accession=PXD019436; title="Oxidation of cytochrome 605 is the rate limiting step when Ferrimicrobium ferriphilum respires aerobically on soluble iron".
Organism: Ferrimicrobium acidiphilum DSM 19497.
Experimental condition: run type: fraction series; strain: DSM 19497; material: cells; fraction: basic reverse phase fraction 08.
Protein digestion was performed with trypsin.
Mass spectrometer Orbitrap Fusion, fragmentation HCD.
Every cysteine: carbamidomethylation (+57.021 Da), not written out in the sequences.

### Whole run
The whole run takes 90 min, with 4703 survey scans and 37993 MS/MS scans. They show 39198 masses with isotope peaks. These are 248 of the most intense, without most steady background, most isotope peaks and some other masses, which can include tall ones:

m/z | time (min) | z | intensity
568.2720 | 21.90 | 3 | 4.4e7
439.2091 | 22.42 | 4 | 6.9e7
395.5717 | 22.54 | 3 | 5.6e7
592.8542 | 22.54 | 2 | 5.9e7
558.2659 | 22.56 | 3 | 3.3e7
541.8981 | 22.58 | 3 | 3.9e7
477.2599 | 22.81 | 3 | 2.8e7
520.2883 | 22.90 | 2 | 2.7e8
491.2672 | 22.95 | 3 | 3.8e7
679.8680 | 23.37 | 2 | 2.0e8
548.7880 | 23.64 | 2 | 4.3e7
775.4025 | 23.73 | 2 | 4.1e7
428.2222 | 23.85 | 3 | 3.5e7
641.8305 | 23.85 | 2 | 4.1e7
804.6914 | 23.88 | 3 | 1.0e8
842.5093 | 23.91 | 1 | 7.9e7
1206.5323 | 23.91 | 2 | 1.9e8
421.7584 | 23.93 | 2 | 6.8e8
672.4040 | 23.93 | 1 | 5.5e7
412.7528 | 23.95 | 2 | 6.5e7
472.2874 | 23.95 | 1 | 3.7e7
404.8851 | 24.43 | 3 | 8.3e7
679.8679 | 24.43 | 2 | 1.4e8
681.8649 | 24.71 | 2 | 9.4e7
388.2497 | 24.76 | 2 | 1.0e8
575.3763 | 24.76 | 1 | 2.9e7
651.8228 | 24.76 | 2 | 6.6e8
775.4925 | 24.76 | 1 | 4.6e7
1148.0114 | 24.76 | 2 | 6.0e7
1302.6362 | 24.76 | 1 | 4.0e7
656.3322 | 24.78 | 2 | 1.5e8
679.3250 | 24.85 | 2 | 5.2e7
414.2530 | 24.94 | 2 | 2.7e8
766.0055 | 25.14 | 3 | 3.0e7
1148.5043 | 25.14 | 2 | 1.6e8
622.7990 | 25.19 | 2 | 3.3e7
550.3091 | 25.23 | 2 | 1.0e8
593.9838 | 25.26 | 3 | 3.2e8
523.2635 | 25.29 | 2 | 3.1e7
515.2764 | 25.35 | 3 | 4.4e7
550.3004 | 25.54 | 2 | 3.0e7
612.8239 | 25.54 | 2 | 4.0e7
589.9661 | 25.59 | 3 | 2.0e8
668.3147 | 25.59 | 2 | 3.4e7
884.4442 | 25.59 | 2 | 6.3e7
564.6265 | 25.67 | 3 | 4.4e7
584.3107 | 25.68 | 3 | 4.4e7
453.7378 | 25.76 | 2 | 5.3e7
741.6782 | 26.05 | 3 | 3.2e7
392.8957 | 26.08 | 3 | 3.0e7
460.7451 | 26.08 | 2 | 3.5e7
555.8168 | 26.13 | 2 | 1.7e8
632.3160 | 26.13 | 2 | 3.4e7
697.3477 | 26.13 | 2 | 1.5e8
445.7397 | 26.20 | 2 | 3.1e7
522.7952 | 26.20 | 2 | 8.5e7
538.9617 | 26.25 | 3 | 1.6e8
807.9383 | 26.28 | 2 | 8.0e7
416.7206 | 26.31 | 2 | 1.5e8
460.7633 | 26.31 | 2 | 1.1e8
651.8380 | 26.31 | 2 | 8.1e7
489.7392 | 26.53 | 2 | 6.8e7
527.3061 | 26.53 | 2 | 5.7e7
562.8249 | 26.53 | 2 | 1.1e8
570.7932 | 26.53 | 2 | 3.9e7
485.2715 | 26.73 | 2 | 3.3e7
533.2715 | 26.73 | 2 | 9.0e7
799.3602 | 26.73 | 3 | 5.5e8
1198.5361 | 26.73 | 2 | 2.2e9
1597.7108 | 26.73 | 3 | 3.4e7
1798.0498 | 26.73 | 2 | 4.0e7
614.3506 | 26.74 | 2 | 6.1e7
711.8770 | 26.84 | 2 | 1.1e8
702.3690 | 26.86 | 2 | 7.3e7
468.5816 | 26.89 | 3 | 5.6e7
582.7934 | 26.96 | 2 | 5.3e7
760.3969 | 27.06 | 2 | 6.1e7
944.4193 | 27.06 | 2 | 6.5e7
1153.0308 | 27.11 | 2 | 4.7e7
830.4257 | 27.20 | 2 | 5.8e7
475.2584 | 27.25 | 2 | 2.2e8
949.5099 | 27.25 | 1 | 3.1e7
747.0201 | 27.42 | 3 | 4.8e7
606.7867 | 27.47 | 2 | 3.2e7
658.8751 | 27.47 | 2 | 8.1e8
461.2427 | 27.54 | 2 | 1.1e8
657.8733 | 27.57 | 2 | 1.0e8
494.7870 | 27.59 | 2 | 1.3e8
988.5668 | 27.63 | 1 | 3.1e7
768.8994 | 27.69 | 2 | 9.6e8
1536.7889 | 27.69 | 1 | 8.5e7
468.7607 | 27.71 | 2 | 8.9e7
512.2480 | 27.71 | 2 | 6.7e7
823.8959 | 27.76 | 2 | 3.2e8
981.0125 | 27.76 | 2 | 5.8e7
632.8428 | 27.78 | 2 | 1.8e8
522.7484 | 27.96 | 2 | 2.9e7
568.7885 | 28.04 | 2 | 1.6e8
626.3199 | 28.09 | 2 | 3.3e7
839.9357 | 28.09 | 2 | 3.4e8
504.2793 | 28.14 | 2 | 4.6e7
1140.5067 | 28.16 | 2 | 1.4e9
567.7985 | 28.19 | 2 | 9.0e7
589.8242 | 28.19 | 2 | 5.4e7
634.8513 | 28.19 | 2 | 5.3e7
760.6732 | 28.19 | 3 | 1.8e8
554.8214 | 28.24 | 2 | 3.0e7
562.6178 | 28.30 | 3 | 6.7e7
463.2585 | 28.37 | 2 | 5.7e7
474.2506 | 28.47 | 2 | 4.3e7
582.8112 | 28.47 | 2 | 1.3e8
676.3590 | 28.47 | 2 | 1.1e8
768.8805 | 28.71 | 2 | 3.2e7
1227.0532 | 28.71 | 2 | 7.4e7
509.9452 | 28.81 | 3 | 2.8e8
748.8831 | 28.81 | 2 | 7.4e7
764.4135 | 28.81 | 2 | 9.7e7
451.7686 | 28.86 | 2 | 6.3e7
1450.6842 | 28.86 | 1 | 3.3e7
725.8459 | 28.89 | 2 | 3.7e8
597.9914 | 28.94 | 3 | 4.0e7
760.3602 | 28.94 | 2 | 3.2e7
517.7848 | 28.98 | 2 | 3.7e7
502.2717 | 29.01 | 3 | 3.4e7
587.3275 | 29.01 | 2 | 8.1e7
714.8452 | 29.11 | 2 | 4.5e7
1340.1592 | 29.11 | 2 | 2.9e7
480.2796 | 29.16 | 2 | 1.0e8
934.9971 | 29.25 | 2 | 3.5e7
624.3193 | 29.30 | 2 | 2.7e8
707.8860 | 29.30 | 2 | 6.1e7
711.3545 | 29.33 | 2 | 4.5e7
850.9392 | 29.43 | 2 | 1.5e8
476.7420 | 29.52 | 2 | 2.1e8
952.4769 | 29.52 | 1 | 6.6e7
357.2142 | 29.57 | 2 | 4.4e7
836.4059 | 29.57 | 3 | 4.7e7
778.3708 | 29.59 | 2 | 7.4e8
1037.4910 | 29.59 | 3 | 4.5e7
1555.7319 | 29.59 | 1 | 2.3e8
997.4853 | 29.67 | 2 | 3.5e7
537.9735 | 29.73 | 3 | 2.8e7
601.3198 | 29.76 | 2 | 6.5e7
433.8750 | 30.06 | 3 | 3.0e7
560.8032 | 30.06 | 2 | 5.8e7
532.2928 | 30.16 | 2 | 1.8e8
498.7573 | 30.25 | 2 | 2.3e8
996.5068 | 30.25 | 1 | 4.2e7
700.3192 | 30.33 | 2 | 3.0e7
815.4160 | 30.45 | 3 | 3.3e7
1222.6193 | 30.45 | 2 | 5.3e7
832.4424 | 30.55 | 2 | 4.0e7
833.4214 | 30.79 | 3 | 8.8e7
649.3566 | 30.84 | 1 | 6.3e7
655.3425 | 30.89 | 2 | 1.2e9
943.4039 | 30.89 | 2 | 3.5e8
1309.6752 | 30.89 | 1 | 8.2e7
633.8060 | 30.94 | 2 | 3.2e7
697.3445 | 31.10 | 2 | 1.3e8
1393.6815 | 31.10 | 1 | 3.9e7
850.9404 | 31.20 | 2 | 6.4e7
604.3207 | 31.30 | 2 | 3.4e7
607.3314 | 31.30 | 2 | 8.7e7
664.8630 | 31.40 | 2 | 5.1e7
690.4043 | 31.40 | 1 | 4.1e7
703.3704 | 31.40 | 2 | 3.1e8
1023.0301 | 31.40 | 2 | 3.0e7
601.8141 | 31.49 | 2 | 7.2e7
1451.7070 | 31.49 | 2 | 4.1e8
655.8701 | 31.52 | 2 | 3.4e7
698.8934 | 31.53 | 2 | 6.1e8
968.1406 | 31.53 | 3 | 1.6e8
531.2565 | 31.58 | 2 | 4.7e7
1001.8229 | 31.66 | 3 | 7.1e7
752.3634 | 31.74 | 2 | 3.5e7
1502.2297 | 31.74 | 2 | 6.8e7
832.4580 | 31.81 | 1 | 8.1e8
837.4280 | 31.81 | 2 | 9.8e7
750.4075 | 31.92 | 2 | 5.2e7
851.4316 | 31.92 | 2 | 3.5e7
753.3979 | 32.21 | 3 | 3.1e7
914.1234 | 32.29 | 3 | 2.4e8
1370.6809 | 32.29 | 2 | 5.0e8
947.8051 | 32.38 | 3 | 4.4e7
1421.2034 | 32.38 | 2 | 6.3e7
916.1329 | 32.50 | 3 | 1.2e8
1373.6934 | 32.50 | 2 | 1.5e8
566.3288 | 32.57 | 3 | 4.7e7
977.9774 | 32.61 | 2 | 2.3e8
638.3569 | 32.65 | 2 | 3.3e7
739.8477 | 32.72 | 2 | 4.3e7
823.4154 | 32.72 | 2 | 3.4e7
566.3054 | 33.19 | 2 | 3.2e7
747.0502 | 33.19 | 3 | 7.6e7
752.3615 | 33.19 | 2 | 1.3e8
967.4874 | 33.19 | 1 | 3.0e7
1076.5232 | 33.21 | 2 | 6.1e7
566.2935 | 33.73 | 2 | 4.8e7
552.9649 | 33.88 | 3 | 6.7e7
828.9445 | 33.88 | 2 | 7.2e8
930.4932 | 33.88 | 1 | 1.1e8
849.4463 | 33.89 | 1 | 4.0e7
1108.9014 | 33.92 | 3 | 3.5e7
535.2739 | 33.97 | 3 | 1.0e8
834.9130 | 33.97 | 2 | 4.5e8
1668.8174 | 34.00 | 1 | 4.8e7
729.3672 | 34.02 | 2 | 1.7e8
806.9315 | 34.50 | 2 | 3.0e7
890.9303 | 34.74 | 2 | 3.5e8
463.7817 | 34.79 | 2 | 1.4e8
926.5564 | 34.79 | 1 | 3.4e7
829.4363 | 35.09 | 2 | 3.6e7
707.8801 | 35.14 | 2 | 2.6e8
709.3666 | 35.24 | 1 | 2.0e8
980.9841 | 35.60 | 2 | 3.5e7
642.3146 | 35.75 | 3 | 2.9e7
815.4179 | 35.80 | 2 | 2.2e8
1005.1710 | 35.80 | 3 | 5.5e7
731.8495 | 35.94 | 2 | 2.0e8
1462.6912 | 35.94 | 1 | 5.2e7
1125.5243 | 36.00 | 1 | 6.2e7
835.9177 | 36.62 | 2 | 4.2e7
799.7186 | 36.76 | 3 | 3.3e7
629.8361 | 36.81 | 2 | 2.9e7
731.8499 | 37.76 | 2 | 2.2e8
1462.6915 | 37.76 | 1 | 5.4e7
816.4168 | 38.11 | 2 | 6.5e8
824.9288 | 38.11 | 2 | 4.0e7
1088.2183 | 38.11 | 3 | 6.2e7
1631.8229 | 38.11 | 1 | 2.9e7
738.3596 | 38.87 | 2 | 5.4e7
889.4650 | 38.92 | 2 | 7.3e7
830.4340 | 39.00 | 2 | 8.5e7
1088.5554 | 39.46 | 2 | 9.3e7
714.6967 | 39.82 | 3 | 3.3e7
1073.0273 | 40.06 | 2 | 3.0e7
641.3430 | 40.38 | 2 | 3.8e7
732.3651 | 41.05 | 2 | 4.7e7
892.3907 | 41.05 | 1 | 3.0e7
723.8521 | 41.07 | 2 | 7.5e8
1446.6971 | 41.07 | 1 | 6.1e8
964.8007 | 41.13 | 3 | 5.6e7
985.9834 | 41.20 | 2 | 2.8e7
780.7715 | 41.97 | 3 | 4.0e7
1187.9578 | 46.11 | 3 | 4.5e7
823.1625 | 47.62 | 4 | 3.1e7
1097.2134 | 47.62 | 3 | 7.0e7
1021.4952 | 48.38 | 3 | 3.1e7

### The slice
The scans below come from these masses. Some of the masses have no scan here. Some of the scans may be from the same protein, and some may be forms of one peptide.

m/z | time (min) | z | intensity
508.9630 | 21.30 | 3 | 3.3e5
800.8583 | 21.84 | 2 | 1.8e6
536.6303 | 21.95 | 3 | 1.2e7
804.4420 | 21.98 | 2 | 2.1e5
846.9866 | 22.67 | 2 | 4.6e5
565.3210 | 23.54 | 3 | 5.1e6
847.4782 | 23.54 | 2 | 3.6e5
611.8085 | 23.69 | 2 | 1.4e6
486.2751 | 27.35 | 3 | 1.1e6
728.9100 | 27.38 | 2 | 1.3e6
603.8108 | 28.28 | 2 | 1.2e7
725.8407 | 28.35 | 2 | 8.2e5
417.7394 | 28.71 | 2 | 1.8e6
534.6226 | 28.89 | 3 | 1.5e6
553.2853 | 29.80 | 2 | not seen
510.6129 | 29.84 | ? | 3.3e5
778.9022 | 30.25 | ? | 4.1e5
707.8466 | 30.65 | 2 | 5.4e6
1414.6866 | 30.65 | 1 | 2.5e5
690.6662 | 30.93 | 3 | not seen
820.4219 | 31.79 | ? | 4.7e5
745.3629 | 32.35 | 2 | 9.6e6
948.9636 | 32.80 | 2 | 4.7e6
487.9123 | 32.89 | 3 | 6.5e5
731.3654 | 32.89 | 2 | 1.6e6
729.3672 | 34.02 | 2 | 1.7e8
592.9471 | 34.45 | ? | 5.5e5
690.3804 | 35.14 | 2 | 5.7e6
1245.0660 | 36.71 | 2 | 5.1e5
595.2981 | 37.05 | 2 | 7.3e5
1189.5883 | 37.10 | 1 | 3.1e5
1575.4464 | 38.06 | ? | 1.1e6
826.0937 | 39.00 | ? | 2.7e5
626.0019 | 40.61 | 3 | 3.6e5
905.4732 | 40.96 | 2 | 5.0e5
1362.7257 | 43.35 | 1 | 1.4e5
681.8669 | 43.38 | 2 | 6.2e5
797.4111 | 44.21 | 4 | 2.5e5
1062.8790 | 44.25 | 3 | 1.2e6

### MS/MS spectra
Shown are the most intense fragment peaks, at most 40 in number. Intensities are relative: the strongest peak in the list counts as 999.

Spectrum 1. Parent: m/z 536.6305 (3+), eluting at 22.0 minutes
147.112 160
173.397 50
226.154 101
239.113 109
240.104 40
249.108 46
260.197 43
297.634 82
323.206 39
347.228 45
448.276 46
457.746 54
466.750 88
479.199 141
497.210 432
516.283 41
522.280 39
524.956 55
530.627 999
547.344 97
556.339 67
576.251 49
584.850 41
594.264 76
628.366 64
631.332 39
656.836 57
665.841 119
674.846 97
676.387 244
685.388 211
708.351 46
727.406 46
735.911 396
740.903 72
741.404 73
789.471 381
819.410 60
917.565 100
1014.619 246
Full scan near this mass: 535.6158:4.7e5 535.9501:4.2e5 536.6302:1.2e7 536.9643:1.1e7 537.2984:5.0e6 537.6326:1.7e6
Call: HTNSGPPKLEVTSIK
Probability correct: 0.99
Source protein: Uncharacterized protein (FEAC_28420, A0A0D8FT56)
Fragment ions: 147.112 -> y1+, 226.154 -> internal PK, 239.113 -> b2+, 240.104 -> b5-H2O++, 249.108 -> b5++, 260.197 -> y2+, 297.634 -> b6++, 323.206 -> internal PPK, 347.228 -> y3+, 448.276 -> y4+, 457.746 -> b9-H2O++, 466.750 -> b9++, 479.199 -> b5-H2O+, 497.210 -> b5+, 530.627 -> precursor-H2O+++, 547.344 -> y5+, 556.339 -> y10++, 576.251 -> b6-H2O+, 584.850 -> y11++, 594.264 -> b6+, 628.366 -> y12++, 631.332 -> b12++, 665.841 -> b13-H2O++, 674.846 -> b13++, 676.387 -> y6+, 685.388 -> y13++, 735.911 -> y14++, 789.471 -> y7+, 819.410 -> b8+, 917.565 -> y8+, 1014.619 -> y9+

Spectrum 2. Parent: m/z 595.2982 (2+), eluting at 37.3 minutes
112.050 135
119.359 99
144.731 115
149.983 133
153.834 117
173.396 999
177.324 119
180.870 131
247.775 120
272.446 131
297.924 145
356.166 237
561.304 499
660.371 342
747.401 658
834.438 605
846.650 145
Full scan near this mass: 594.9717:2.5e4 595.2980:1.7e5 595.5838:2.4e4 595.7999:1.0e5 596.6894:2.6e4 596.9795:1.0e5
Call: [Gln->pyro-Glu]-QLMSSVDASLR
Probability correct: 0.90
Source protein: histidine kinase (mprB, A0A0D8FXP7)
Fragment ions: 356.166 -> b3+, 561.304 -> y5+, 660.371 -> y6+, 747.401 -> y7+, 834.438 -> y8+

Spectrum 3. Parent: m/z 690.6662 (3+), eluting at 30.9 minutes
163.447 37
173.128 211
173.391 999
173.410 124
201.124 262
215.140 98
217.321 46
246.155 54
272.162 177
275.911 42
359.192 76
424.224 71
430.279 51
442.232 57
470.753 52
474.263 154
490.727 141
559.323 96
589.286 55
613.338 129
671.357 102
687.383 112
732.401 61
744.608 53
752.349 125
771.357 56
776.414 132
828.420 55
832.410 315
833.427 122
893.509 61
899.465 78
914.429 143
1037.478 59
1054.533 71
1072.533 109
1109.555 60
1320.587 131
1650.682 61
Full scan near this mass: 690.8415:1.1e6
Call: EILSGHLPEGGPMYDPETK
Probability correct: 0.90
Source protein: GTPase Era (era, A0A0D8FRS9)
Fragment ions: 215.140 -> a2+, 359.192 -> y3-H2O+, 474.263 -> y4+, 490.727 -> y8++, 589.286 -> y5+, 732.401 -> b7-H2O+, 752.349 -> y6+, 914.429 -> y17++, 1037.478 -> y9+, 1072.533 -> b11-H2O+, 1320.587 -> y12+

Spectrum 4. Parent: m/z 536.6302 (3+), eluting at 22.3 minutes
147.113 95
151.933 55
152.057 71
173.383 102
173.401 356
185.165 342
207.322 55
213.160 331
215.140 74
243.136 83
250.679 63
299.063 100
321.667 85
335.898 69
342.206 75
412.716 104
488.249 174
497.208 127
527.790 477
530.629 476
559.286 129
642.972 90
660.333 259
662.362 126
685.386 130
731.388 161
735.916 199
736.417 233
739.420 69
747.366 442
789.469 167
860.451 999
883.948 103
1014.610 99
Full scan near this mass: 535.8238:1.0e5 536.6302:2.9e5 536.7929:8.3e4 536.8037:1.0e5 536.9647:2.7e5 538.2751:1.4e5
Same precursor as scan 1 and at about the same time. The peaks in common include that scan's b5+, y1+, y7+, y9+, y13++ and y14++.
Call: HTNSGPPKLEVTSIK
Probability correct: 0.90
Source protein: Uncharacterized protein (FEAC_28420, A0A0D8FT56)
Fragment ions: 147.113 -> y1+, 497.208 -> b5+, 530.629 -> precursor-H2O+++, 685.386 -> y13++, 731.388 -> b14++, 735.916 -> y14++, 736.417 -> y14++ iso1, 789.469 -> y7+, 1014.610 -> y9+

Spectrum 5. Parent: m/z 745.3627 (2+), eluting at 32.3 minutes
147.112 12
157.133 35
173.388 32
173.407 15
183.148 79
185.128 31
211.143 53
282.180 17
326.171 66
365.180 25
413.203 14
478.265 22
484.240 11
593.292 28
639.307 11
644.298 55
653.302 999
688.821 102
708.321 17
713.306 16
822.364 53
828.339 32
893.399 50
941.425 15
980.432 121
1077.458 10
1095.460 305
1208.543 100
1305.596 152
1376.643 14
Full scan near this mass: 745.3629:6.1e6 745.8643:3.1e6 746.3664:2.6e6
Call: IAPLDSANDDIW[Dioxidation]K
Probability correct: 0.90
Source protein: T4-like virus tail tube protein gp19 (FEAC_09130, A0A0D8FVS7)
Fragment ions: 147.112 -> y1+, 157.133 -> a2+, 183.148 -> internal PL-CO, 185.128 -> b2+, 211.143 -> internal PL, 282.180 -> b3+, 326.171 -> internal PLD, 365.180 -> y2+, 413.203 -> internal PLDS, 478.265 -> y3+, 484.240 -> internal PLDSA, 593.292 -> y4+, 644.298 -> y11-H2O++, 653.302 -> y11++, 688.821 -> y12++, 708.321 -> y5+, 822.364 -> y6+, 893.399 -> y7+, 980.432 -> y8+, 1077.458 -> y9-H2O+, 1095.460 -> y9+, 1208.543 -> y10+, 1305.596 -> y11+, 1376.643 -> y12+

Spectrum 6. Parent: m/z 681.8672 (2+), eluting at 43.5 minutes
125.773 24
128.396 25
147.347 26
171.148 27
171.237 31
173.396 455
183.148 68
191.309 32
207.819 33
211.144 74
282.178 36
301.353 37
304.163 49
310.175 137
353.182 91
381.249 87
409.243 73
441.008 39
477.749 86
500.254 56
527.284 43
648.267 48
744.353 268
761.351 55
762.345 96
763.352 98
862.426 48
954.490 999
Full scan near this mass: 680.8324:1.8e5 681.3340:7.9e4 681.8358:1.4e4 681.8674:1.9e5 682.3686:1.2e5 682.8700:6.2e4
Call: [Gln->pyro-Glu]-QVVVPLPDLDER
Probability correct: 0.90
Source protein: ATP-dependent zinc metalloprotease FtsH (ftsH1, A0A0D8FZ00)
Fragment ions: 183.148 -> internal PL-CO, 211.144 -> internal PL, 282.178 -> a3+, 304.163 -> y2+, 310.175 -> b3+, 381.249 -> a4+, 409.243 -> b4+, 477.749 -> y8++, 527.284 -> y9++, 744.353 -> y6+, 954.490 -> y8+

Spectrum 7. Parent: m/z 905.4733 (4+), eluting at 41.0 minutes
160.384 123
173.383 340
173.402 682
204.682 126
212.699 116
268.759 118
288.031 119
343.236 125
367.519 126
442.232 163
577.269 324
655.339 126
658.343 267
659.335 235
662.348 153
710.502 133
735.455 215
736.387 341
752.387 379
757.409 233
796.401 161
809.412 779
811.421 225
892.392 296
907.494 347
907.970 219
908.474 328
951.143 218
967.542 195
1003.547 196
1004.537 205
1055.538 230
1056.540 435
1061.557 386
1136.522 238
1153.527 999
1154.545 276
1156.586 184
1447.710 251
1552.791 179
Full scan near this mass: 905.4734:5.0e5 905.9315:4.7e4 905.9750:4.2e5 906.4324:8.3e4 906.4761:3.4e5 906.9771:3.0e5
Call: none found

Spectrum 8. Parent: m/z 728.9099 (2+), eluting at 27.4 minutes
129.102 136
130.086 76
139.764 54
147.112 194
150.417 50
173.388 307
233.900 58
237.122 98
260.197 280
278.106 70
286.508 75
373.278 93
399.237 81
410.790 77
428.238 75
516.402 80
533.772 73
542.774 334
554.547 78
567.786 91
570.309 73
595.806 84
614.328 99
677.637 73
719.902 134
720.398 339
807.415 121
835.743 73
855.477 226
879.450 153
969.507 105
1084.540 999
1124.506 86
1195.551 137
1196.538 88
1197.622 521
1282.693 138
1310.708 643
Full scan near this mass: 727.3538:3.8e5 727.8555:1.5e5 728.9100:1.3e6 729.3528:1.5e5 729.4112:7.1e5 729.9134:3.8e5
Call: RELGGTLQNDILK
Probability correct: 0.99
Source protein: Methylmalonyl-CoA mutase large subunit (mutB, A0A0D8FW88)
Fragment ions: 129.102 -> y1-H2O+, 130.086 -> y1-NH3+, 147.112 -> y1+, 260.197 -> y2+, 373.278 -> y3+, 399.237 -> b3+, 428.238 -> b8++, 533.772 -> b10-H2O++, 542.774 -> b10++, 614.328 -> b6+, 719.902 -> precursor-H2O++, 720.398 -> precursor-NH3++, 855.477 -> b8+, 969.507 -> b9+, 1084.540 -> b10+, 1197.622 -> b11+, 1282.693 -> y12-H2O+, 1310.708 -> b12+

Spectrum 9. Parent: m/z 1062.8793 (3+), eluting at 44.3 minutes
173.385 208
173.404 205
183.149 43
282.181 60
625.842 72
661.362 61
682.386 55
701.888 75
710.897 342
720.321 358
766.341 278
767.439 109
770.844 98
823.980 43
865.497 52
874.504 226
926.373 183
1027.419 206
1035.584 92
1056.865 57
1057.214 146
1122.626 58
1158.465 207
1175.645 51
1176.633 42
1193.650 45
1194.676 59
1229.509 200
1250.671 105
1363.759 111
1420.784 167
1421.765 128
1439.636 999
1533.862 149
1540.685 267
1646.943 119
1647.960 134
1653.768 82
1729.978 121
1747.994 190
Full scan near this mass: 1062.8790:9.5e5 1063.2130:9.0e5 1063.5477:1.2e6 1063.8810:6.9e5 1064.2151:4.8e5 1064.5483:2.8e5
Call: VLSSLLVHDASAGLGLLTPIAMTCPSTSSCK
Probability correct: 0.90
Source protein: Uncharacterized protein (FEAC_28420, A0A0D8FT56)
Fragment ions: 282.181 -> b3-H2O+, 625.842 -> b13++, 682.386 -> b14++, 701.888 -> b15-H2O++, 710.897 -> b15++, 720.321 -> y13++, 766.341 -> y7+, 767.439 -> b16++, 770.844 -> y14++, 823.980 -> b17++, 865.497 -> b18-H2O++, 874.504 -> b18++, 926.373 -> y8+, 1027.419 -> y9+, 1035.584 -> b10+, 1056.865 -> precursor-H2O+++, 1057.214 -> precursor-NH3+++, 1122.626 -> b11+, 1158.465 -> y10+, 1175.645 -> b12-H2O+, 1193.650 -> b12+, 1229.509 -> y11+, 1250.671 -> b13+, 1363.759 -> b14+, 1420.784 -> b15+, 1439.636 -> y13+, 1533.862 -> b16+, 1540.685 -> y14+, 1646.943 -> b17+, 1647.960 -> b17+ iso1, 1653.768 -> y15+, 1729.978 -> b18-H2O+, 1747.994 -> b18+

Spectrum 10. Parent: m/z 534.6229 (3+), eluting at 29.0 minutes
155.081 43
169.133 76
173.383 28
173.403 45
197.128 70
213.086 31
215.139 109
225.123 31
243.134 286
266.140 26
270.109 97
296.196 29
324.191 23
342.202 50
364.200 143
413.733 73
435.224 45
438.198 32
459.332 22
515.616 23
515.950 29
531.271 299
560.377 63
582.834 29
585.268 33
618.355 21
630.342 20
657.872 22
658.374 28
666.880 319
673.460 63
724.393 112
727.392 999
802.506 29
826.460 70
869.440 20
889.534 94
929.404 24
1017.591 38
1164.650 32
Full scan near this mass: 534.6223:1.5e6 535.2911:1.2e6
Call: GPDPAFQSEITALKK
Probability correct: 0.99
Source protein: ATP-dependent zinc metalloprotease FtsH (ftsH1, A0A0D8FZ00)
Fragment ions: 155.081 -> b2+, 270.109 -> b3+, 438.198 -> b5+, 459.332 -> y4+, 515.616 -> y14+++, 515.950 -> y14+++ iso1, 560.377 -> y5+, 582.834 -> y10++, 585.268 -> b6+, 618.355 -> y11++, 657.872 -> y12-H2O++, 658.374 -> y12-NH3++, 666.880 -> y12++, 673.460 -> y6+, 724.393 -> y13++, 802.506 -> y7+, 889.534 -> y8+, 929.404 -> b9+, 1017.591 -> y9+, 1164.650 -> y10+

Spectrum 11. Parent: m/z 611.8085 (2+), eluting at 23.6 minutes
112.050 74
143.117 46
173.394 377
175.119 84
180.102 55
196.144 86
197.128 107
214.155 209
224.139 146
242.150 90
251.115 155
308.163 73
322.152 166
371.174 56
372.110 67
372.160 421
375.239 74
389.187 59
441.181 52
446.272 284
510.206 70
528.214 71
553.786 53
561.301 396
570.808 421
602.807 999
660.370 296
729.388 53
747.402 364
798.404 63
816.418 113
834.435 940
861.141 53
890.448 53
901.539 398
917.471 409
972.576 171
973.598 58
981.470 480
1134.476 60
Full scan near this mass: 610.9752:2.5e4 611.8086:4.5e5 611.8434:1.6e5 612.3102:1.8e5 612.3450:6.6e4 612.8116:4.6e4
Compared with scan 2, the neutral mass is about 33.02 Da heavier. Shared peaks include scan 2's y5+, y6+, y7+ and y8+. Moved by the same mass: scan 2's b3+ to 389.187.
Call: QLM[Oxidation]SSVDASLR
Probability correct: 0.99
Source protein: histidine kinase (mprB, A0A0D8FXP7)
Fragment ions: 175.119 -> y1+, 214.155 -> a2+, 224.139 -> b2-H2O+, 242.150 -> b2+, 371.174 -> b3-H2O+, 372.160 -> b3-NH3+, 375.239 -> y3+, 389.187 -> b3+, 446.272 -> y4+, 561.301 -> y5+, 602.807 -> precursor-H2O++, 660.370 -> y6+, 729.388 -> y7-H2O+, 747.402 -> y7+, 816.418 -> y8-H2O+, 834.435 -> y8+, 917.471 -> y9-CH4SO+, 981.470 -> y9+

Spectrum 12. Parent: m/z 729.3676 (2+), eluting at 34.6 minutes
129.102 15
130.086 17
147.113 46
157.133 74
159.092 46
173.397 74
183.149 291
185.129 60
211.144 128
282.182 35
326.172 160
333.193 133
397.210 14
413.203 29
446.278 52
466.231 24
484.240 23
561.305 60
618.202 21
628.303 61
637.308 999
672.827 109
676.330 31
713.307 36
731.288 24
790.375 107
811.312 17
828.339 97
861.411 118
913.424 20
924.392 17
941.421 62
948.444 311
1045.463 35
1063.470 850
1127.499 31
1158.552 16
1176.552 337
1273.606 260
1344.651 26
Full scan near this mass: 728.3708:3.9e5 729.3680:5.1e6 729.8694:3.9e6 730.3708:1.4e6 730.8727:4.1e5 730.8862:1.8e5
Relative to scan 5, the neutral mass is about 31.99 Da lighter. Shared peaks include scan 5's b2+, b3+ and y1+. Moved by the same mass: scan 5's y2+ to 333.193, y3+ to 446.278, y4+ to 561.305, y5+ to 676.330, y6+ to 790.375.
Call: IAPLDSANDDIWK
Probability correct: 0.99
Source protein: T4-like virus tail tube protein gp19 (FEAC_09130, A0A0D8FVS7)
Fragment ions: 129.102 -> y1-H2O+, 130.086 -> y1-NH3+, 147.113 -> y1+, 157.133 -> a2+, 159.092 -> immonium W, 183.149 -> internal PL-CO, 185.129 -> b2+, 211.144 -> internal PL, 282.182 -> b3+, 326.172 -> internal PLD, 333.193 -> y2+, 397.210 -> internal APLD, 413.203 -> internal PLDS, 446.278 -> y3+, 484.240 -> internal PLDSA, 561.305 -> y4+, 628.303 -> y11-H2O++, 637.308 -> y11++, 672.827 -> y12++, 676.330 -> y5+, 790.375 -> y6+, 861.411 -> y7+, 948.444 -> y8+, 1045.463 -> y9-H2O+, 1063.470 -> y9+, 1158.552 -> y10-H2O+, 1176.552 -> y10+, 1273.606 -> y11+, 1344.651 -> y12+

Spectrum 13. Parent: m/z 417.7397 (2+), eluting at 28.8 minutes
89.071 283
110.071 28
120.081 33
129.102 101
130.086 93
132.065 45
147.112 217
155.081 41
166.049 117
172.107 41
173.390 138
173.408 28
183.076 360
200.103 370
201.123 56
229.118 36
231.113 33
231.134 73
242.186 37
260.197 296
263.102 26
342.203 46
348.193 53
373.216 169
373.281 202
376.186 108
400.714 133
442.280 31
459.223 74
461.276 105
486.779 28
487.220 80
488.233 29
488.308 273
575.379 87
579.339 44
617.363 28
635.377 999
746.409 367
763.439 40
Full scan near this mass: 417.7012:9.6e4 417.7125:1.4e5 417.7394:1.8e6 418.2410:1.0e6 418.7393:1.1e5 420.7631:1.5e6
Call: AQFN[Deamidated]LLK
Probability correct: 0.99
Source protein: T4-like virus tail tube protein gp19 (FEAC_09130, A0A0D8FVS7)
Fragment ions: 120.081 -> immonium F, 129.102 -> y1-H2O+, 130.086 -> y1-NH3+, 147.112 -> y1+, 172.107 -> a2+, 183.076 -> b2-NH3+, 200.103 -> b2+, 201.123 -> internal N[Deamidated]L-CO, 229.118 -> internal N[Deamidated]L, 242.186 -> y2-H2O+, 260.197 -> y2+, 263.102 -> internal FN[Deamidated], 342.203 -> internal N[Deamidated]LL, 373.281 -> y3+, 376.186 -> internal FN[Deamidated]L, 488.308 -> y4+, 635.377 -> y5+, 746.409 -> y6-NH3+, 763.439 -> y6+

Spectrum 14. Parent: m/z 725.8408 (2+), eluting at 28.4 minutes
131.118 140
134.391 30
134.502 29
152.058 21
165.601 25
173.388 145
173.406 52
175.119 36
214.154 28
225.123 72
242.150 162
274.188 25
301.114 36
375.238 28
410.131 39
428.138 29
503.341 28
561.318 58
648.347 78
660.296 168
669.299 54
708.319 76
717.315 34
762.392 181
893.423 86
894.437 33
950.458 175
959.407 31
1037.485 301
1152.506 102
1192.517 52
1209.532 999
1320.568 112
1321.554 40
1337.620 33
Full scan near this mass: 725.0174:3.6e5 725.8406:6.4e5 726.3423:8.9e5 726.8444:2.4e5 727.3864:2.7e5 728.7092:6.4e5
Call: LQGDSGMNSWTVR
Probability correct: 0.99
Source protein: Uncharacterized protein (FEAC_28420, A0A0D8FT56)
Fragment ions: 175.119 -> y1+, 214.154 -> a2+, 225.123 -> b2-NH3+, 242.150 -> b2+, 274.188 -> y2+, 301.114 -> internal QGD, 375.238 -> y3+, 561.318 -> y4+, 648.347 -> y5+, 660.296 -> y12-H2O++, 669.299 -> y12++, 762.392 -> y6+, 893.423 -> y7+, 950.458 -> y8+, 1037.485 -> y9+, 1152.506 -> y10+, 1192.517 -> y11-NH3+, 1209.532 -> y11+, 1320.568 -> y12-NH3+

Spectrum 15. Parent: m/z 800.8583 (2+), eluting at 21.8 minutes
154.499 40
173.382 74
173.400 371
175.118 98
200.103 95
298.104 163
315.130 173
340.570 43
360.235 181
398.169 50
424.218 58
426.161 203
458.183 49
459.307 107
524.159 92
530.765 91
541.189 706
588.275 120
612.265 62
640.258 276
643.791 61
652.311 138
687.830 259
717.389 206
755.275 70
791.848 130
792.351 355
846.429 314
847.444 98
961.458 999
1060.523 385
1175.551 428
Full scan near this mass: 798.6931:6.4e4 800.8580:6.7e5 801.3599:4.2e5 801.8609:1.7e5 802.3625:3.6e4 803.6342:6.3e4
Call: [Gln->pyro-Glu]-QDAQDVDEEEVGKR
Probability correct: 0.99
Source protein: SEC-C motif protein (FEAC_18260, A0A0D8FU32)
Fragment ions: 175.118 -> y1+, 200.103 -> internal AQ, 298.104 -> b3+, 315.130 -> internal DAQ, 360.235 -> y3+, 398.169 -> a4+, 426.161 -> b4+, 459.307 -> y4+, 524.159 -> b5-NH3+, 530.765 -> y9++, 541.189 -> b5+, 588.275 -> y10++, 612.265 -> a6+, 640.258 -> b6+, 643.791 -> y11-NH3++, 652.311 -> y11++, 687.830 -> y12++, 717.389 -> y6+, 755.275 -> b7+, 791.848 -> precursor-H2O++, 792.351 -> precursor-NH3++, 846.429 -> y7+, 961.458 -> y8+, 1060.523 -> y9+, 1175.551 -> y10+

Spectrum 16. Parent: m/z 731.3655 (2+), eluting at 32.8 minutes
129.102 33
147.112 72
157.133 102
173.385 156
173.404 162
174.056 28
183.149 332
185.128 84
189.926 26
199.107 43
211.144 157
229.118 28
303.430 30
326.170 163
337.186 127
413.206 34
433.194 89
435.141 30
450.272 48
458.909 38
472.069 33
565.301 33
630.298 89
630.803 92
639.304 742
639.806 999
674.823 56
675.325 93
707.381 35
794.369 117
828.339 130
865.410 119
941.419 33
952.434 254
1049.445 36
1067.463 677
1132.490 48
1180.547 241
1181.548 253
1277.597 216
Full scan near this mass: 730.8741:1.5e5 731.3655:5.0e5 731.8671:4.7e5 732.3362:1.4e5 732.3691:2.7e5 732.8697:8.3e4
Relative to scan 12, this peptide measures about 4.00 Da heavier. Shared peaks include scan 12's b2+ and y1+. Moved by the same mass: that scan's y2+ to 337.186, y3+ to 450.272, y4+ to 565.301, y6+ to 794.369, y7+ to 865.410.
Call: IAPLDSANDDIW[Trp->Kynurenin]K
Probability correct: 0.90
Source protein: T4-like virus tail tube protein gp19 (FEAC_09130, A0A0D8FVS7)
Fragment ions: 129.102 -> y1-H2O+, 147.112 -> y1+, 157.133 -> a2+, 183.149 -> internal PL-CO, 185.128 -> b2+, 211.144 -> internal PL, 229.118 -> internal LD, 326.170 -> internal PLD, 337.186 -> y2+, 413.206 -> internal PLDS, 450.272 -> y3+, 565.301 -> y4+, 630.298 -> y11-H2O++, 630.803 -> y11-H2O++ iso1, 639.304 -> y11++, 639.806 -> y11++ iso1, 674.823 -> y12++, 794.369 -> y6+, 865.410 -> y7+, 952.434 -> y8+, 1049.445 -> y9-H2O+, 1067.463 -> y9+, 1180.547 -> y10+, 1181.548 -> y10+ iso1, 1277.597 -> y11+

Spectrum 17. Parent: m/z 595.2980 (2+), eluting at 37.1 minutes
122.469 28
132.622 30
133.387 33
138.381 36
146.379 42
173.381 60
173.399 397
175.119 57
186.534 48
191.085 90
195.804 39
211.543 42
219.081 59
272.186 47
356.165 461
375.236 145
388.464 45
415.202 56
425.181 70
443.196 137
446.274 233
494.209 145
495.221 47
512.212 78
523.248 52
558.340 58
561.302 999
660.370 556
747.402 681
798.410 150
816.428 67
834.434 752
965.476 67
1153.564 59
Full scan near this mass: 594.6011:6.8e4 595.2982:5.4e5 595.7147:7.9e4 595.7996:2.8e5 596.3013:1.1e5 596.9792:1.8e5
The same precursor as scan 2 and at about the same time. The peaks in common include that scan's b3+, y5+, y6+, y7+ and y8+.
Call: [Gln->pyro-Glu]-QLMSSVDASLR
Probability correct: 0.99
Source protein: histidine kinase (mprB, A0A0D8FXP7)
Fragment ions: 175.119 -> y1+, 191.085 -> internal MS-CO, 219.081 -> internal MS, 356.165 -> b3+, 375.236 -> y3+, 415.202 -> a4+, 443.196 -> b4+, 446.274 -> y4+, 561.302 -> y5+, 660.370 -> y6+, 747.402 -> y7+, 816.428 -> y8-H2O+, 834.434 -> y8+, 965.476 -> y9+

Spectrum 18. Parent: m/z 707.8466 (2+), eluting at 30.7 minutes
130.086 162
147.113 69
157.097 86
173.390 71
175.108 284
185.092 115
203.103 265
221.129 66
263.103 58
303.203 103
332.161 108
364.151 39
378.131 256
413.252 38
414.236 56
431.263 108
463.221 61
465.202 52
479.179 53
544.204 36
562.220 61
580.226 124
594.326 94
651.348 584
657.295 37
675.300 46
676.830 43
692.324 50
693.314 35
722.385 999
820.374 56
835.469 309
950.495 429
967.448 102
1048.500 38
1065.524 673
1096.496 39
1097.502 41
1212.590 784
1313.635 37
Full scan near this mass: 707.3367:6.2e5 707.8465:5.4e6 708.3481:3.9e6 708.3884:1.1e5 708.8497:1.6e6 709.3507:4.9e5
Call: TTFDDIAGYQGVK
Probability correct: 0.99
Source protein: ATP-dependent zinc metalloprotease FtsH (ftsH1, A0A0D8FZ00)
Fragment ions: 130.086 -> y1-NH3+, 147.113 -> y1+, 157.097 -> internal GV, 175.108 -> a2+, 185.092 -> b2-H2O+, 203.103 -> b2+, 263.103 -> internal FD, 303.203 -> y3+, 332.161 -> b3-H2O+, 364.151 -> internal TFD, 378.131 -> internal FDD, 413.252 -> y4-H2O+, 414.236 -> y4-NH3+, 431.263 -> y4+, 465.202 -> b4+, 479.179 -> internal TFDD, 562.220 -> b5-H2O+, 580.226 -> b5+, 594.326 -> y5+, 651.348 -> y6+, 675.300 -> b6-H2O+, 693.314 -> b6+, 722.385 -> y7+, 835.469 -> y8+, 950.495 -> y9+, 1048.500 -> y10-NH3+, 1065.524 -> y10+, 1212.590 -> y11+, 1313.635 -> y12+

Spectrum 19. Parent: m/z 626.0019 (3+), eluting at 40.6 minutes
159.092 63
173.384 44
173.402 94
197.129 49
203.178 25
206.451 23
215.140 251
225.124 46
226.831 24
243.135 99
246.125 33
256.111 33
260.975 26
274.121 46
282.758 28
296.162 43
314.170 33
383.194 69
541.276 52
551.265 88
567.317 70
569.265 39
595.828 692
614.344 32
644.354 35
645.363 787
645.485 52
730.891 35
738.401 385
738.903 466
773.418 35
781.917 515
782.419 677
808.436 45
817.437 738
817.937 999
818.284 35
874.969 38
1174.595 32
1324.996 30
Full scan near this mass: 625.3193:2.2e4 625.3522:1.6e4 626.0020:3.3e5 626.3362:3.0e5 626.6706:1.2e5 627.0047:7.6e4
Call: ELASWVGSVFRPIQMR
Probability correct: 0.90
Source protein: SEC-C motif protein (FEAC_18260, A0A0D8FU32)
Fragment ions: 159.092 -> immonium W, 215.140 -> a2+, 225.124 -> b2-H2O+, 243.135 -> b2+, 246.125 -> internal SW-CO, 274.121 -> internal SW, 296.162 -> b3-H2O+, 314.170 -> b3+, 383.194 -> b4-H2O+, 567.317 -> y9++, 595.828 -> y10++, 644.354 -> y5+, 645.363 -> y11++, 738.401 -> y12++, 738.903 -> y12++ iso1, 781.917 -> y13++, 782.419 -> y13++ iso1, 808.436 -> y14-H2O++, 817.437 -> y14++, 817.937 -> y14++ iso1

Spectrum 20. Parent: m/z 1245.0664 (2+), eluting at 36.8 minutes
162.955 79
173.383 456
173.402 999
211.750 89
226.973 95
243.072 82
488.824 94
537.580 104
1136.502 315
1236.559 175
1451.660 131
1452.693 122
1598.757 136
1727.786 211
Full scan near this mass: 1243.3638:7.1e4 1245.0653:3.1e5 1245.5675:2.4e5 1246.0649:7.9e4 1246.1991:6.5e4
Call: QAYGGEGVEFTTLSDVDCGALGSR
Probability correct: 0.60
Source protein: Putative ABC transporter ATP-binding protein YbhF (ybhF1, A0A0D8FQQ9), if the peptide is right
Fragment ions: 1136.502 -> y11+, 1236.559 -> precursor-NH3++, 1451.660 -> y14+, 1598.757 -> y15+, 1727.786 -> y16+

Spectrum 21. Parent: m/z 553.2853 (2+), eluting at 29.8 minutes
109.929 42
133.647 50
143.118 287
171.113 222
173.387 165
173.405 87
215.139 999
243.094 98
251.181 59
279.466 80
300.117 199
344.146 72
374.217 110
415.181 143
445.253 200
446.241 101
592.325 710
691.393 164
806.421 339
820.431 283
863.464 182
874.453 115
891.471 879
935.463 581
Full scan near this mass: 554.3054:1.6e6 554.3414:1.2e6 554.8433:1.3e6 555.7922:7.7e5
Call: AVEDVFAAAGR
Probability correct: 0.99
Source protein: Acetoin:2,6-dichlorophenolindophenol oxidoreductase subunit alpha (acoA1, A0A0D8FWC0)
Fragment ions: 143.118 -> a2+, 171.113 -> b2+, 344.146 -> internal VED, 374.217 -> y4+, 415.181 -> b4+, 445.253 -> y5+, 592.325 -> y6+, 691.393 -> y7+, 806.421 -> y8+, 935.463 -> y9+

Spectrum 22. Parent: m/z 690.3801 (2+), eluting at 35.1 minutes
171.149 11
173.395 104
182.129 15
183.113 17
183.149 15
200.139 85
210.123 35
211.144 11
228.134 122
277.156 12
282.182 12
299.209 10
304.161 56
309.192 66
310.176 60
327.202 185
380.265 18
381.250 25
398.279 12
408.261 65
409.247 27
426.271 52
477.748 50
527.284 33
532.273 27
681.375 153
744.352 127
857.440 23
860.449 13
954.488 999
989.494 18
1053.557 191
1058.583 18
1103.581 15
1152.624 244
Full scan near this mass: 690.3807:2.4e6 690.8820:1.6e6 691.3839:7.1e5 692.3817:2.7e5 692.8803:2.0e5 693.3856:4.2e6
Against scan 6, this peptide measures about 17.03 Da heavier. Shared peaks include scan 6's y2+, y6+, y8+, y8++ and y9++. Shifted by that mass: scan 6's b3+ to 327.202, b4+ to 426.271.
Call: QVVVPLPDLDER
Probability correct: 0.99
Source protein: ATP-dependent zinc metalloprotease FtsH (ftsH1, A0A0D8FZ00)
Fragment ions: 183.149 -> internal PL-CO, 200.139 -> a2+, 210.123 -> b2-H2O+, 211.144 -> internal PL, 228.134 -> b2+, 299.209 -> a3+, 304.161 -> y2+, 309.192 -> b3-H2O+, 310.176 -> b3-NH3+, 327.202 -> b3+, 398.279 -> a4+, 408.261 -> b4-H2O+, 409.247 -> b4-NH3+, 426.271 -> b4+, 477.748 -> y8++, 527.284 -> y9++, 532.273 -> y4+, 681.375 -> precursor-H2O++, 744.352 -> y6+, 857.440 -> y7+, 954.488 -> y8+, 1053.557 -> y9+, 1058.583 -> b10-H2O+, 1152.624 -> y10+

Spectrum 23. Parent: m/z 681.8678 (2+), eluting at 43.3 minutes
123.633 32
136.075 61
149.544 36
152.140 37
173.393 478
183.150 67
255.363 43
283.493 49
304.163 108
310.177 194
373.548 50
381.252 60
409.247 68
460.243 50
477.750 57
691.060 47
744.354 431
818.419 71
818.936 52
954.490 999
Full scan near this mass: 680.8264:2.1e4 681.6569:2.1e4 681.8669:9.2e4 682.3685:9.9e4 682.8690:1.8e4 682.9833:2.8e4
The same precursor as scan 6 and at about the same time. Recurring here: that scan's b3+, b4+, y2+, y6+, y8+ and y8++.
Call: [Gln->pyro-Glu]-QVVVPLPDLDER
Probability correct: 0.90
Source protein: ATP-dependent zinc metalloprotease FtsH (ftsH1, A0A0D8FZ00)
Fragment ions: 304.163 -> y2+, 310.177 -> b3+, 381.252 -> a4+, 409.247 -> b4+, 477.750 -> y8++, 744.354 -> y6+, 954.490 -> y8+

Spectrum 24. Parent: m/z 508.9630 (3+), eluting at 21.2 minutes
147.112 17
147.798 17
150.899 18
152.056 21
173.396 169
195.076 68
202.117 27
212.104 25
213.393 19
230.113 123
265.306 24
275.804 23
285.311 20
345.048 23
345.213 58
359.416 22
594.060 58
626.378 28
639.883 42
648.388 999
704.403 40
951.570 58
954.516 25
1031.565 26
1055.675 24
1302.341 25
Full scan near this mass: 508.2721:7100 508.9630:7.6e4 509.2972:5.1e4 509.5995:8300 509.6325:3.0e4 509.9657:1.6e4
Call: TQPLRPIATTTPTK
Probability correct: 0.60
Source protein: histidine kinase (mprB, A0A0D8FXP7), if the peptide is right
Fragment ions: 147.112 -> y1+, 202.117 -> a2+, 212.104 -> b2-H2O+, 230.113 -> b2+, 345.213 -> y3+, 639.883 -> y12-NH3++, 648.388 -> y12++

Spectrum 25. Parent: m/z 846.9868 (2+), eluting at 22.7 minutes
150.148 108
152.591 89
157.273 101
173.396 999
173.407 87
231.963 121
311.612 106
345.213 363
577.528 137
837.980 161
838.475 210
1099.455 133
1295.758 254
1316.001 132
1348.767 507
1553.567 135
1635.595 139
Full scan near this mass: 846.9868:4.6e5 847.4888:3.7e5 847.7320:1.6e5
Call: APTQPLRPIATTTPTK
Probability correct: 0.60
Source protein: histidine kinase (mprB, A0A0D8FXP7), if the peptide is right
Fragment ions: 345.213 -> y3+, 837.980 -> precursor-H2O++, 838.475 -> precursor-NH3++, 1295.758 -> y12+, 1348.767 -> b13+

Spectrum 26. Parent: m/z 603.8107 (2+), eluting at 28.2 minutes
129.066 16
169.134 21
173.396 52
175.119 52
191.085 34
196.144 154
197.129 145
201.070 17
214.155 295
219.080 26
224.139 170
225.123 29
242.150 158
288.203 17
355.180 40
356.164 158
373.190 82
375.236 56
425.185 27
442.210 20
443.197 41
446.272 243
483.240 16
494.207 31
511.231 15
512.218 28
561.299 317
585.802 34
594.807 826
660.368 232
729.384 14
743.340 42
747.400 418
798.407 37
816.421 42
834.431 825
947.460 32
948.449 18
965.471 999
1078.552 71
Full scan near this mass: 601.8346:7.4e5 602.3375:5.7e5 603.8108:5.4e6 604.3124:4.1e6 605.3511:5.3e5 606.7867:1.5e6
Against scan 11, the neutral mass is about 16.00 Da lighter. The peaks in common include scan 11's b2+, y1+, y3+, y4+, y5+, y6+, y7+ and y8+. Shifted by that mass: that scan's b3+ to 373.190, y9+ to 965.471.
Call: QLMSSVDASLR
Probability correct: 0.99
Source protein: histidine kinase (mprB, A0A0D8FXP7)
Fragment ions: 175.119 -> y1+, 191.085 -> internal MS-CO, 201.070 -> internal MS-H2O, 214.155 -> a2+, 219.080 -> internal MS, 224.139 -> b2-H2O+, 225.123 -> b2-NH3+, 242.150 -> b2+, 288.203 -> y2+, 355.180 -> b3-H2O+, 356.164 -> b3-NH3+, 373.190 -> b3+, 375.236 -> y3+, 442.210 -> b4-H2O+, 443.197 -> b4-NH3+, 446.272 -> y4+, 483.240 -> y9++, 561.299 -> y5+, 594.807 -> precursor-H2O++, 660.368 -> y6+, 729.384 -> y7-H2O+, 743.340 -> b7-H2O+, 747.400 -> y7+, 816.421 -> y8-H2O+, 834.431 -> y8+, 947.460 -> y9-H2O+, 948.449 -> y9-NH3+, 965.471 -> y9+, 1078.552 -> y10+

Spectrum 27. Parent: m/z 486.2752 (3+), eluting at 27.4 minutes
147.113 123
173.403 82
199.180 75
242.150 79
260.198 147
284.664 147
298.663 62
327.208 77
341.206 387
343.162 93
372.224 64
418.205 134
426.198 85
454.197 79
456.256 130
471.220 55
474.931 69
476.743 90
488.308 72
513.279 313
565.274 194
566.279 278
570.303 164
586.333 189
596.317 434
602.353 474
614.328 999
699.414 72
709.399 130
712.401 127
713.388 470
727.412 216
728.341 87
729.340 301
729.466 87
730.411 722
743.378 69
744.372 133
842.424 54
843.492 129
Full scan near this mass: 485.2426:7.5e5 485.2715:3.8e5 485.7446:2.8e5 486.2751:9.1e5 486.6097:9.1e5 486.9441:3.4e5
Same neutral mass as scan 8, at another charge and at about the same time. Shared peaks include scan 8's b6+, y1+ and y2+.
Call: RELGGTLQNDILK
Probability correct: 0.99
Source protein: Methylmalonyl-CoA mutase large subunit (mutB, A0A0D8FW88)
Fragment ions: 147.113 -> y1+, 242.150 -> internal LQ, 260.198 -> y2+, 298.663 -> b6-H2O++, 343.162 -> internal NDI, 456.256 -> b4+, 471.220 -> internal LQND, 476.743 -> b9-NH3++, 488.308 -> y4+, 513.279 -> b5+, 586.333 -> y11++, 596.317 -> b6-H2O+, 602.353 -> y5+, 614.328 -> b6+, 699.414 -> a7+, 709.399 -> b7-H2O+, 712.401 -> y6-H2O+, 713.388 -> y6-NH3+, 727.412 -> b7+, 730.411 -> y6+, 843.492 -> y7+

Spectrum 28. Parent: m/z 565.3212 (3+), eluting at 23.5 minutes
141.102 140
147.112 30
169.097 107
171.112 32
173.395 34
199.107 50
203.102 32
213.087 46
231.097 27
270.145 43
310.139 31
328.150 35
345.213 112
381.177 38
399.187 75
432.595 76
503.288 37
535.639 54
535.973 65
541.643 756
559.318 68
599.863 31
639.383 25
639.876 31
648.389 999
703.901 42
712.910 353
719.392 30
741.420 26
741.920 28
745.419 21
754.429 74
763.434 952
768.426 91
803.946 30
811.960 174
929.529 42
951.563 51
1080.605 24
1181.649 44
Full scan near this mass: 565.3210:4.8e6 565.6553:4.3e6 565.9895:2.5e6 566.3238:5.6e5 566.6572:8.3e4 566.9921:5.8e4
Call: APTQ[Deamidated]PLRPIATTTPTK
Probability correct: 0.99
Source protein: histidine kinase (mprB, A0A0D8FXP7)
Fragment ions: 141.102 -> a2+, 147.112 -> y1+, 169.097 -> b2+, 171.112 -> internal PT-CO, 199.107 -> internal PT, 203.102 -> internal TT, 213.087 -> internal TQ[Deamidated]-H2O, 231.097 -> internal TQ[Deamidated], 270.145 -> b3+, 310.139 -> internal PTQ[Deamidated]-H2O, 328.150 -> internal PTQ[Deamidated], 345.213 -> y3+, 381.177 -> b4-H2O+, 399.187 -> b4+, 541.643 -> y15+++, 559.318 -> precursor-H2O+++, 599.863 -> y11++, 639.383 -> y12-H2O++, 639.876 -> y12-NH3++, 648.389 -> y12++, 703.901 -> y13-H2O++, 712.910 -> y13++, 719.392 -> y7+, 754.429 -> y14-H2O++, 763.434 -> y14++, 811.960 -> y15++, 929.529 -> y9+

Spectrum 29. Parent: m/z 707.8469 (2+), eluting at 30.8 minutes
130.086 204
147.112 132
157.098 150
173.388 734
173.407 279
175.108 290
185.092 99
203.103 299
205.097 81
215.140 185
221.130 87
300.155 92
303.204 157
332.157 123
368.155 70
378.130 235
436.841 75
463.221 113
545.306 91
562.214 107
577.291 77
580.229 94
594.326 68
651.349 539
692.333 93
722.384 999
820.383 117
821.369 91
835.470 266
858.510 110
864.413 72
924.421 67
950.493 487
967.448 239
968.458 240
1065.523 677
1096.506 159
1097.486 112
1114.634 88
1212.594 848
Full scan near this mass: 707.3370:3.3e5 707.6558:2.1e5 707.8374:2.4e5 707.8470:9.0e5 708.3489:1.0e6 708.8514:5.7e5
The same precursor as scan 18 and at about the same time. The peaks in common include that scan's y3+, y5+, y6+, y7+, y8+, y9+, y10+ and y11+.
Call: TTFDDIAGYQGVK
Probability correct: 0.99
Source protein: ATP-dependent zinc metalloprotease FtsH (ftsH1, A0A0D8FZ00)
Fragment ions: 130.086 -> y1-NH3+, 147.112 -> y1+, 157.098 -> internal GV, 175.108 -> a2+, 185.092 -> b2-H2O+, 203.103 -> b2+, 300.155 -> internal DIA, 303.204 -> y3+, 332.157 -> b3-H2O+, 378.130 -> internal FDD, 562.214 -> b5-H2O+, 577.291 -> y5-NH3+, 580.229 -> b5+, 594.326 -> y5+, 651.349 -> y6+, 722.384 -> y7+, 821.369 -> b8+, 835.470 -> y8+, 950.493 -> y9+, 1065.523 -> y10+, 1212.594 -> y11+

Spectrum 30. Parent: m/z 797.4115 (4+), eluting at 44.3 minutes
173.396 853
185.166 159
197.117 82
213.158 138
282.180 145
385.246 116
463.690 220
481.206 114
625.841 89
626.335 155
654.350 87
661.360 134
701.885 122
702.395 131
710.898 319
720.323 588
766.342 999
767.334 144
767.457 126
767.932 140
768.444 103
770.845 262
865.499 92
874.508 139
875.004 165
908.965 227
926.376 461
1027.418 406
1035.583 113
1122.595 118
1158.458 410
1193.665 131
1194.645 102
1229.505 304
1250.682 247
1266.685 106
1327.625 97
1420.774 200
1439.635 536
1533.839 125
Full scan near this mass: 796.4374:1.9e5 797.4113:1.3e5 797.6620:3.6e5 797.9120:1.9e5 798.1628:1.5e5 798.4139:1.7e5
The same neutral mass as scan 9, in a different charge state and at about the same time. Recurring here: that scan's y7+, y8+, y9+, y10+, y11+, y13+, y13++ and y14++.
Call: VLSSLLVHDASAGLGLLTPIAMTCPSTSSCK
Probability correct: 0.99
Source protein: Uncharacterized protein (FEAC_28420, A0A0D8FT56)
Fragment ions: 185.166 -> a2+, 213.158 -> b2+, 282.180 -> b3-H2O+, 385.246 -> internal GLLT, 463.690 -> y8++, 481.206 -> y4+, 625.841 -> b13++, 701.885 -> b15-H2O++, 710.898 -> b15++, 720.323 -> y13++, 766.342 -> y7+, 770.845 -> y14++, 865.499 -> b18-H2O++, 874.508 -> b18++, 875.004 -> b18++ iso1, 926.376 -> y8+, 1027.418 -> y9+, 1035.583 -> b10+, 1122.595 -> b11+, 1158.458 -> y10+, 1193.665 -> b12+, 1229.505 -> y11+, 1250.682 -> b13+, 1420.774 -> b15+, 1439.635 -> y13+, 1533.839 -> b16+

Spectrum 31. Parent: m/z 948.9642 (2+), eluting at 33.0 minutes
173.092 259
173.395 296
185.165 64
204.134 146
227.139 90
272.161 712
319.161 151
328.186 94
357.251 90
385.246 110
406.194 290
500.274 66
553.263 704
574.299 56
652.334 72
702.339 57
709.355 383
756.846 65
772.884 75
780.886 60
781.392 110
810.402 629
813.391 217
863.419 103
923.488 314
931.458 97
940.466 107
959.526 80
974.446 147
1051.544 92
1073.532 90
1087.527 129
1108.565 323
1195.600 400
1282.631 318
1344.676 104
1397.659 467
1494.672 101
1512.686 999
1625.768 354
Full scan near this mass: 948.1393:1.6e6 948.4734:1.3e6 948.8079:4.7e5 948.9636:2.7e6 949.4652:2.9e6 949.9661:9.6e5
Call: TAVIDN[Deamidated]SSGQITGVFSN[Deamidated]GK
Probability correct: 0.99
Source protein: ATP-dependent zinc metalloprotease FtsH (ftsH1, A0A0D8FZ00)
Fragment ions: 173.092 -> b2+, 204.134 -> y2+, 272.161 -> b3+, 319.161 -> y3+, 328.186 -> internal VID, 357.251 -> a4+, 385.246 -> b4+, 406.194 -> y4+, 500.274 -> b5+, 553.263 -> y5+, 652.334 -> y6+, 709.355 -> y7+, 756.846 -> y15++, 810.402 -> y8+, 813.391 -> y16++, 923.488 -> y9+, 974.446 -> b10+, 1051.544 -> y10+, 1087.527 -> b11+, 1108.565 -> y11+, 1195.600 -> y12+, 1282.631 -> y13+, 1344.676 -> b14+, 1397.659 -> y14+, 1494.672 -> y15-H2O+, 1512.686 -> y15+, 1625.768 -> y16+

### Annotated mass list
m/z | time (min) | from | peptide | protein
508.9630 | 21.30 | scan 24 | TQPLRPIATTTPTK (uncertain) | mprB, if the peptide is right
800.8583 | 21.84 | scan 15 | [Gln->pyro-Glu]-QDAQDVDEEEVGKR | SEC-C motif protein (A0A0D8FU32)
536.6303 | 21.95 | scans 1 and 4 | HTNSGPPKLEVTSIK | Uncharacterized protein (A0A0D8FT56)
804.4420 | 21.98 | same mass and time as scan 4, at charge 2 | HTNSGPPKLEVTSIK | Uncharacterized protein (A0A0D8FT56)
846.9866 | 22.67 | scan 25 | APTQPLRPIATTTPTK (uncertain) | mprB, if the peptide is right
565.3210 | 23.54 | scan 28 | APTQ[Deamidated]PLRPIATTTPTK | mprB
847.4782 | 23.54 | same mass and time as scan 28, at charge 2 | APTQ[Deamidated]PLRPIATTTPTK | mprB
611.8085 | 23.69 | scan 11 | QLM[Oxidation]SSVDASLR | mprB
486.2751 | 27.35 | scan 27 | RELGGTLQNDILK | mutB
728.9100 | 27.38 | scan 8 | RELGGTLQNDILK | mutB
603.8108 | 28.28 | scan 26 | QLMSSVDASLR | mprB
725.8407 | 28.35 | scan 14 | LQGDSGMNSWTVR | Uncharacterized protein (A0A0D8FT56)
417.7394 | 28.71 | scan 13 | AQFN[Deamidated]LLK | T4-like virus tail tube protein gp19 (A0A0D8FVS7)
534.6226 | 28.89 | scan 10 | GPDPAFQSEITALKK | ftsH1
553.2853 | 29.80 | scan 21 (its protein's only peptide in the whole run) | AVEDVFAAAGR | acoA1 (rests on one peptide)
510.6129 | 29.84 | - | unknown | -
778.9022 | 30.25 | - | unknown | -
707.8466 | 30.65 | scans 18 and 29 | TTFDDIAGYQGVK | ftsH1
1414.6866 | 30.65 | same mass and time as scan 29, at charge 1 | TTFDDIAGYQGVK | ftsH1
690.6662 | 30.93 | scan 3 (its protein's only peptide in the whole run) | EILSGHLPEGGPMYDPETK | era (rests on one peptide)
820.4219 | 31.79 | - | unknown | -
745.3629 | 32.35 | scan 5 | IAPLDSANDDIW[Dioxidation]K | T4-like virus tail tube protein gp19 (A0A0D8FVS7)
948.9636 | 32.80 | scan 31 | TAVIDN[Deamidated]SSGQITGVFSN[Deamidated]GK | ftsH1
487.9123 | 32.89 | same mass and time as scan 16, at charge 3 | IAPLDSANDDIW[Trp->Kynurenin]K | T4-like virus tail tube protein gp19 (A0A0D8FVS7)
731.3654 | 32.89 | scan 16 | IAPLDSANDDIW[Trp->Kynurenin]K | T4-like virus tail tube protein gp19 (A0A0D8FVS7)
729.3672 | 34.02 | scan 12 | IAPLDSANDDIWK | T4-like virus tail tube protein gp19 (A0A0D8FVS7)
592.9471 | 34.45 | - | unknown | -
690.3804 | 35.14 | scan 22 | QVVVPLPDLDER | ftsH1
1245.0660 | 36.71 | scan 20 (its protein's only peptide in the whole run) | QAYGGEGVEFTTLSDVDCGALGSR (uncertain) | ybhF1, if the peptide is right (rests on one peptide)
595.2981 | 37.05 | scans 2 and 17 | [Gln->pyro-Glu]-QLMSSVDASLR | mprB
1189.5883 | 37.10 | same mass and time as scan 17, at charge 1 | [Gln->pyro-Glu]-QLMSSVDASLR | mprB
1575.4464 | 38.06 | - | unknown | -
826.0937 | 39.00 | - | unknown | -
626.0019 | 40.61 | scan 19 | ELASWVGSVFRPIQMR | SEC-C motif protein (A0A0D8FU32)
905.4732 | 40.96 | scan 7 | unknown | -
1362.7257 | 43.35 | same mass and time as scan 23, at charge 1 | [Gln->pyro-Glu]-QVVVPLPDLDER | ftsH1
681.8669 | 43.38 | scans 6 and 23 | [Gln->pyro-Glu]-QVVVPLPDLDER | ftsH1
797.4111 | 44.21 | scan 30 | VLSSLLVHDASAGLGLLTPIAMTCPSTSSCK | Uncharacterized protein (A0A0D8FT56)
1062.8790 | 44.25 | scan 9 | VLSSLLVHDASAGLGLLTPIAMTCPSTSSCK | Uncharacterized protein (A0A0D8FT56)

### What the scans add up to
- Scans 1, 4, 9, 14 and 30: 3 peptides of Uncharacterized protein (FEAC_28420, A0A0D8FT56). These scans cover residues 40-54, 441-471 and 636-648 of its 741 residues.
- Scans 2, 11, 17, 26 and 28: 2 peptides of histidine kinase (mprB, A0A0D8FXP7). These scans cover residues 33-43 and 51-66 of its 458 residues. Scans 24 and 25 may belong here too.
- Scans 5, 12, 13 and 16: 2 peptides of T4-like virus tail tube protein gp19 (FEAC_09130, A0A0D8FVS7). These scans cover residues 2-8 and 73-85 of its 160 residues.
- Scans 6, 10, 18, 22, 23, 29 and 31: 4 peptides of ATP-dependent zinc metalloprotease FtsH (ftsH1, A0A0D8FZ00). These scans cover residues 91-109, 115-129, 193-205 and 360-371 of its 679 residues.
- Scans 15 and 19: 2 peptides of SEC-C motif protein (FEAC_18260, A0A0D8FU32). These scans cover residues 284-297 and 617-632 of its 837 residues.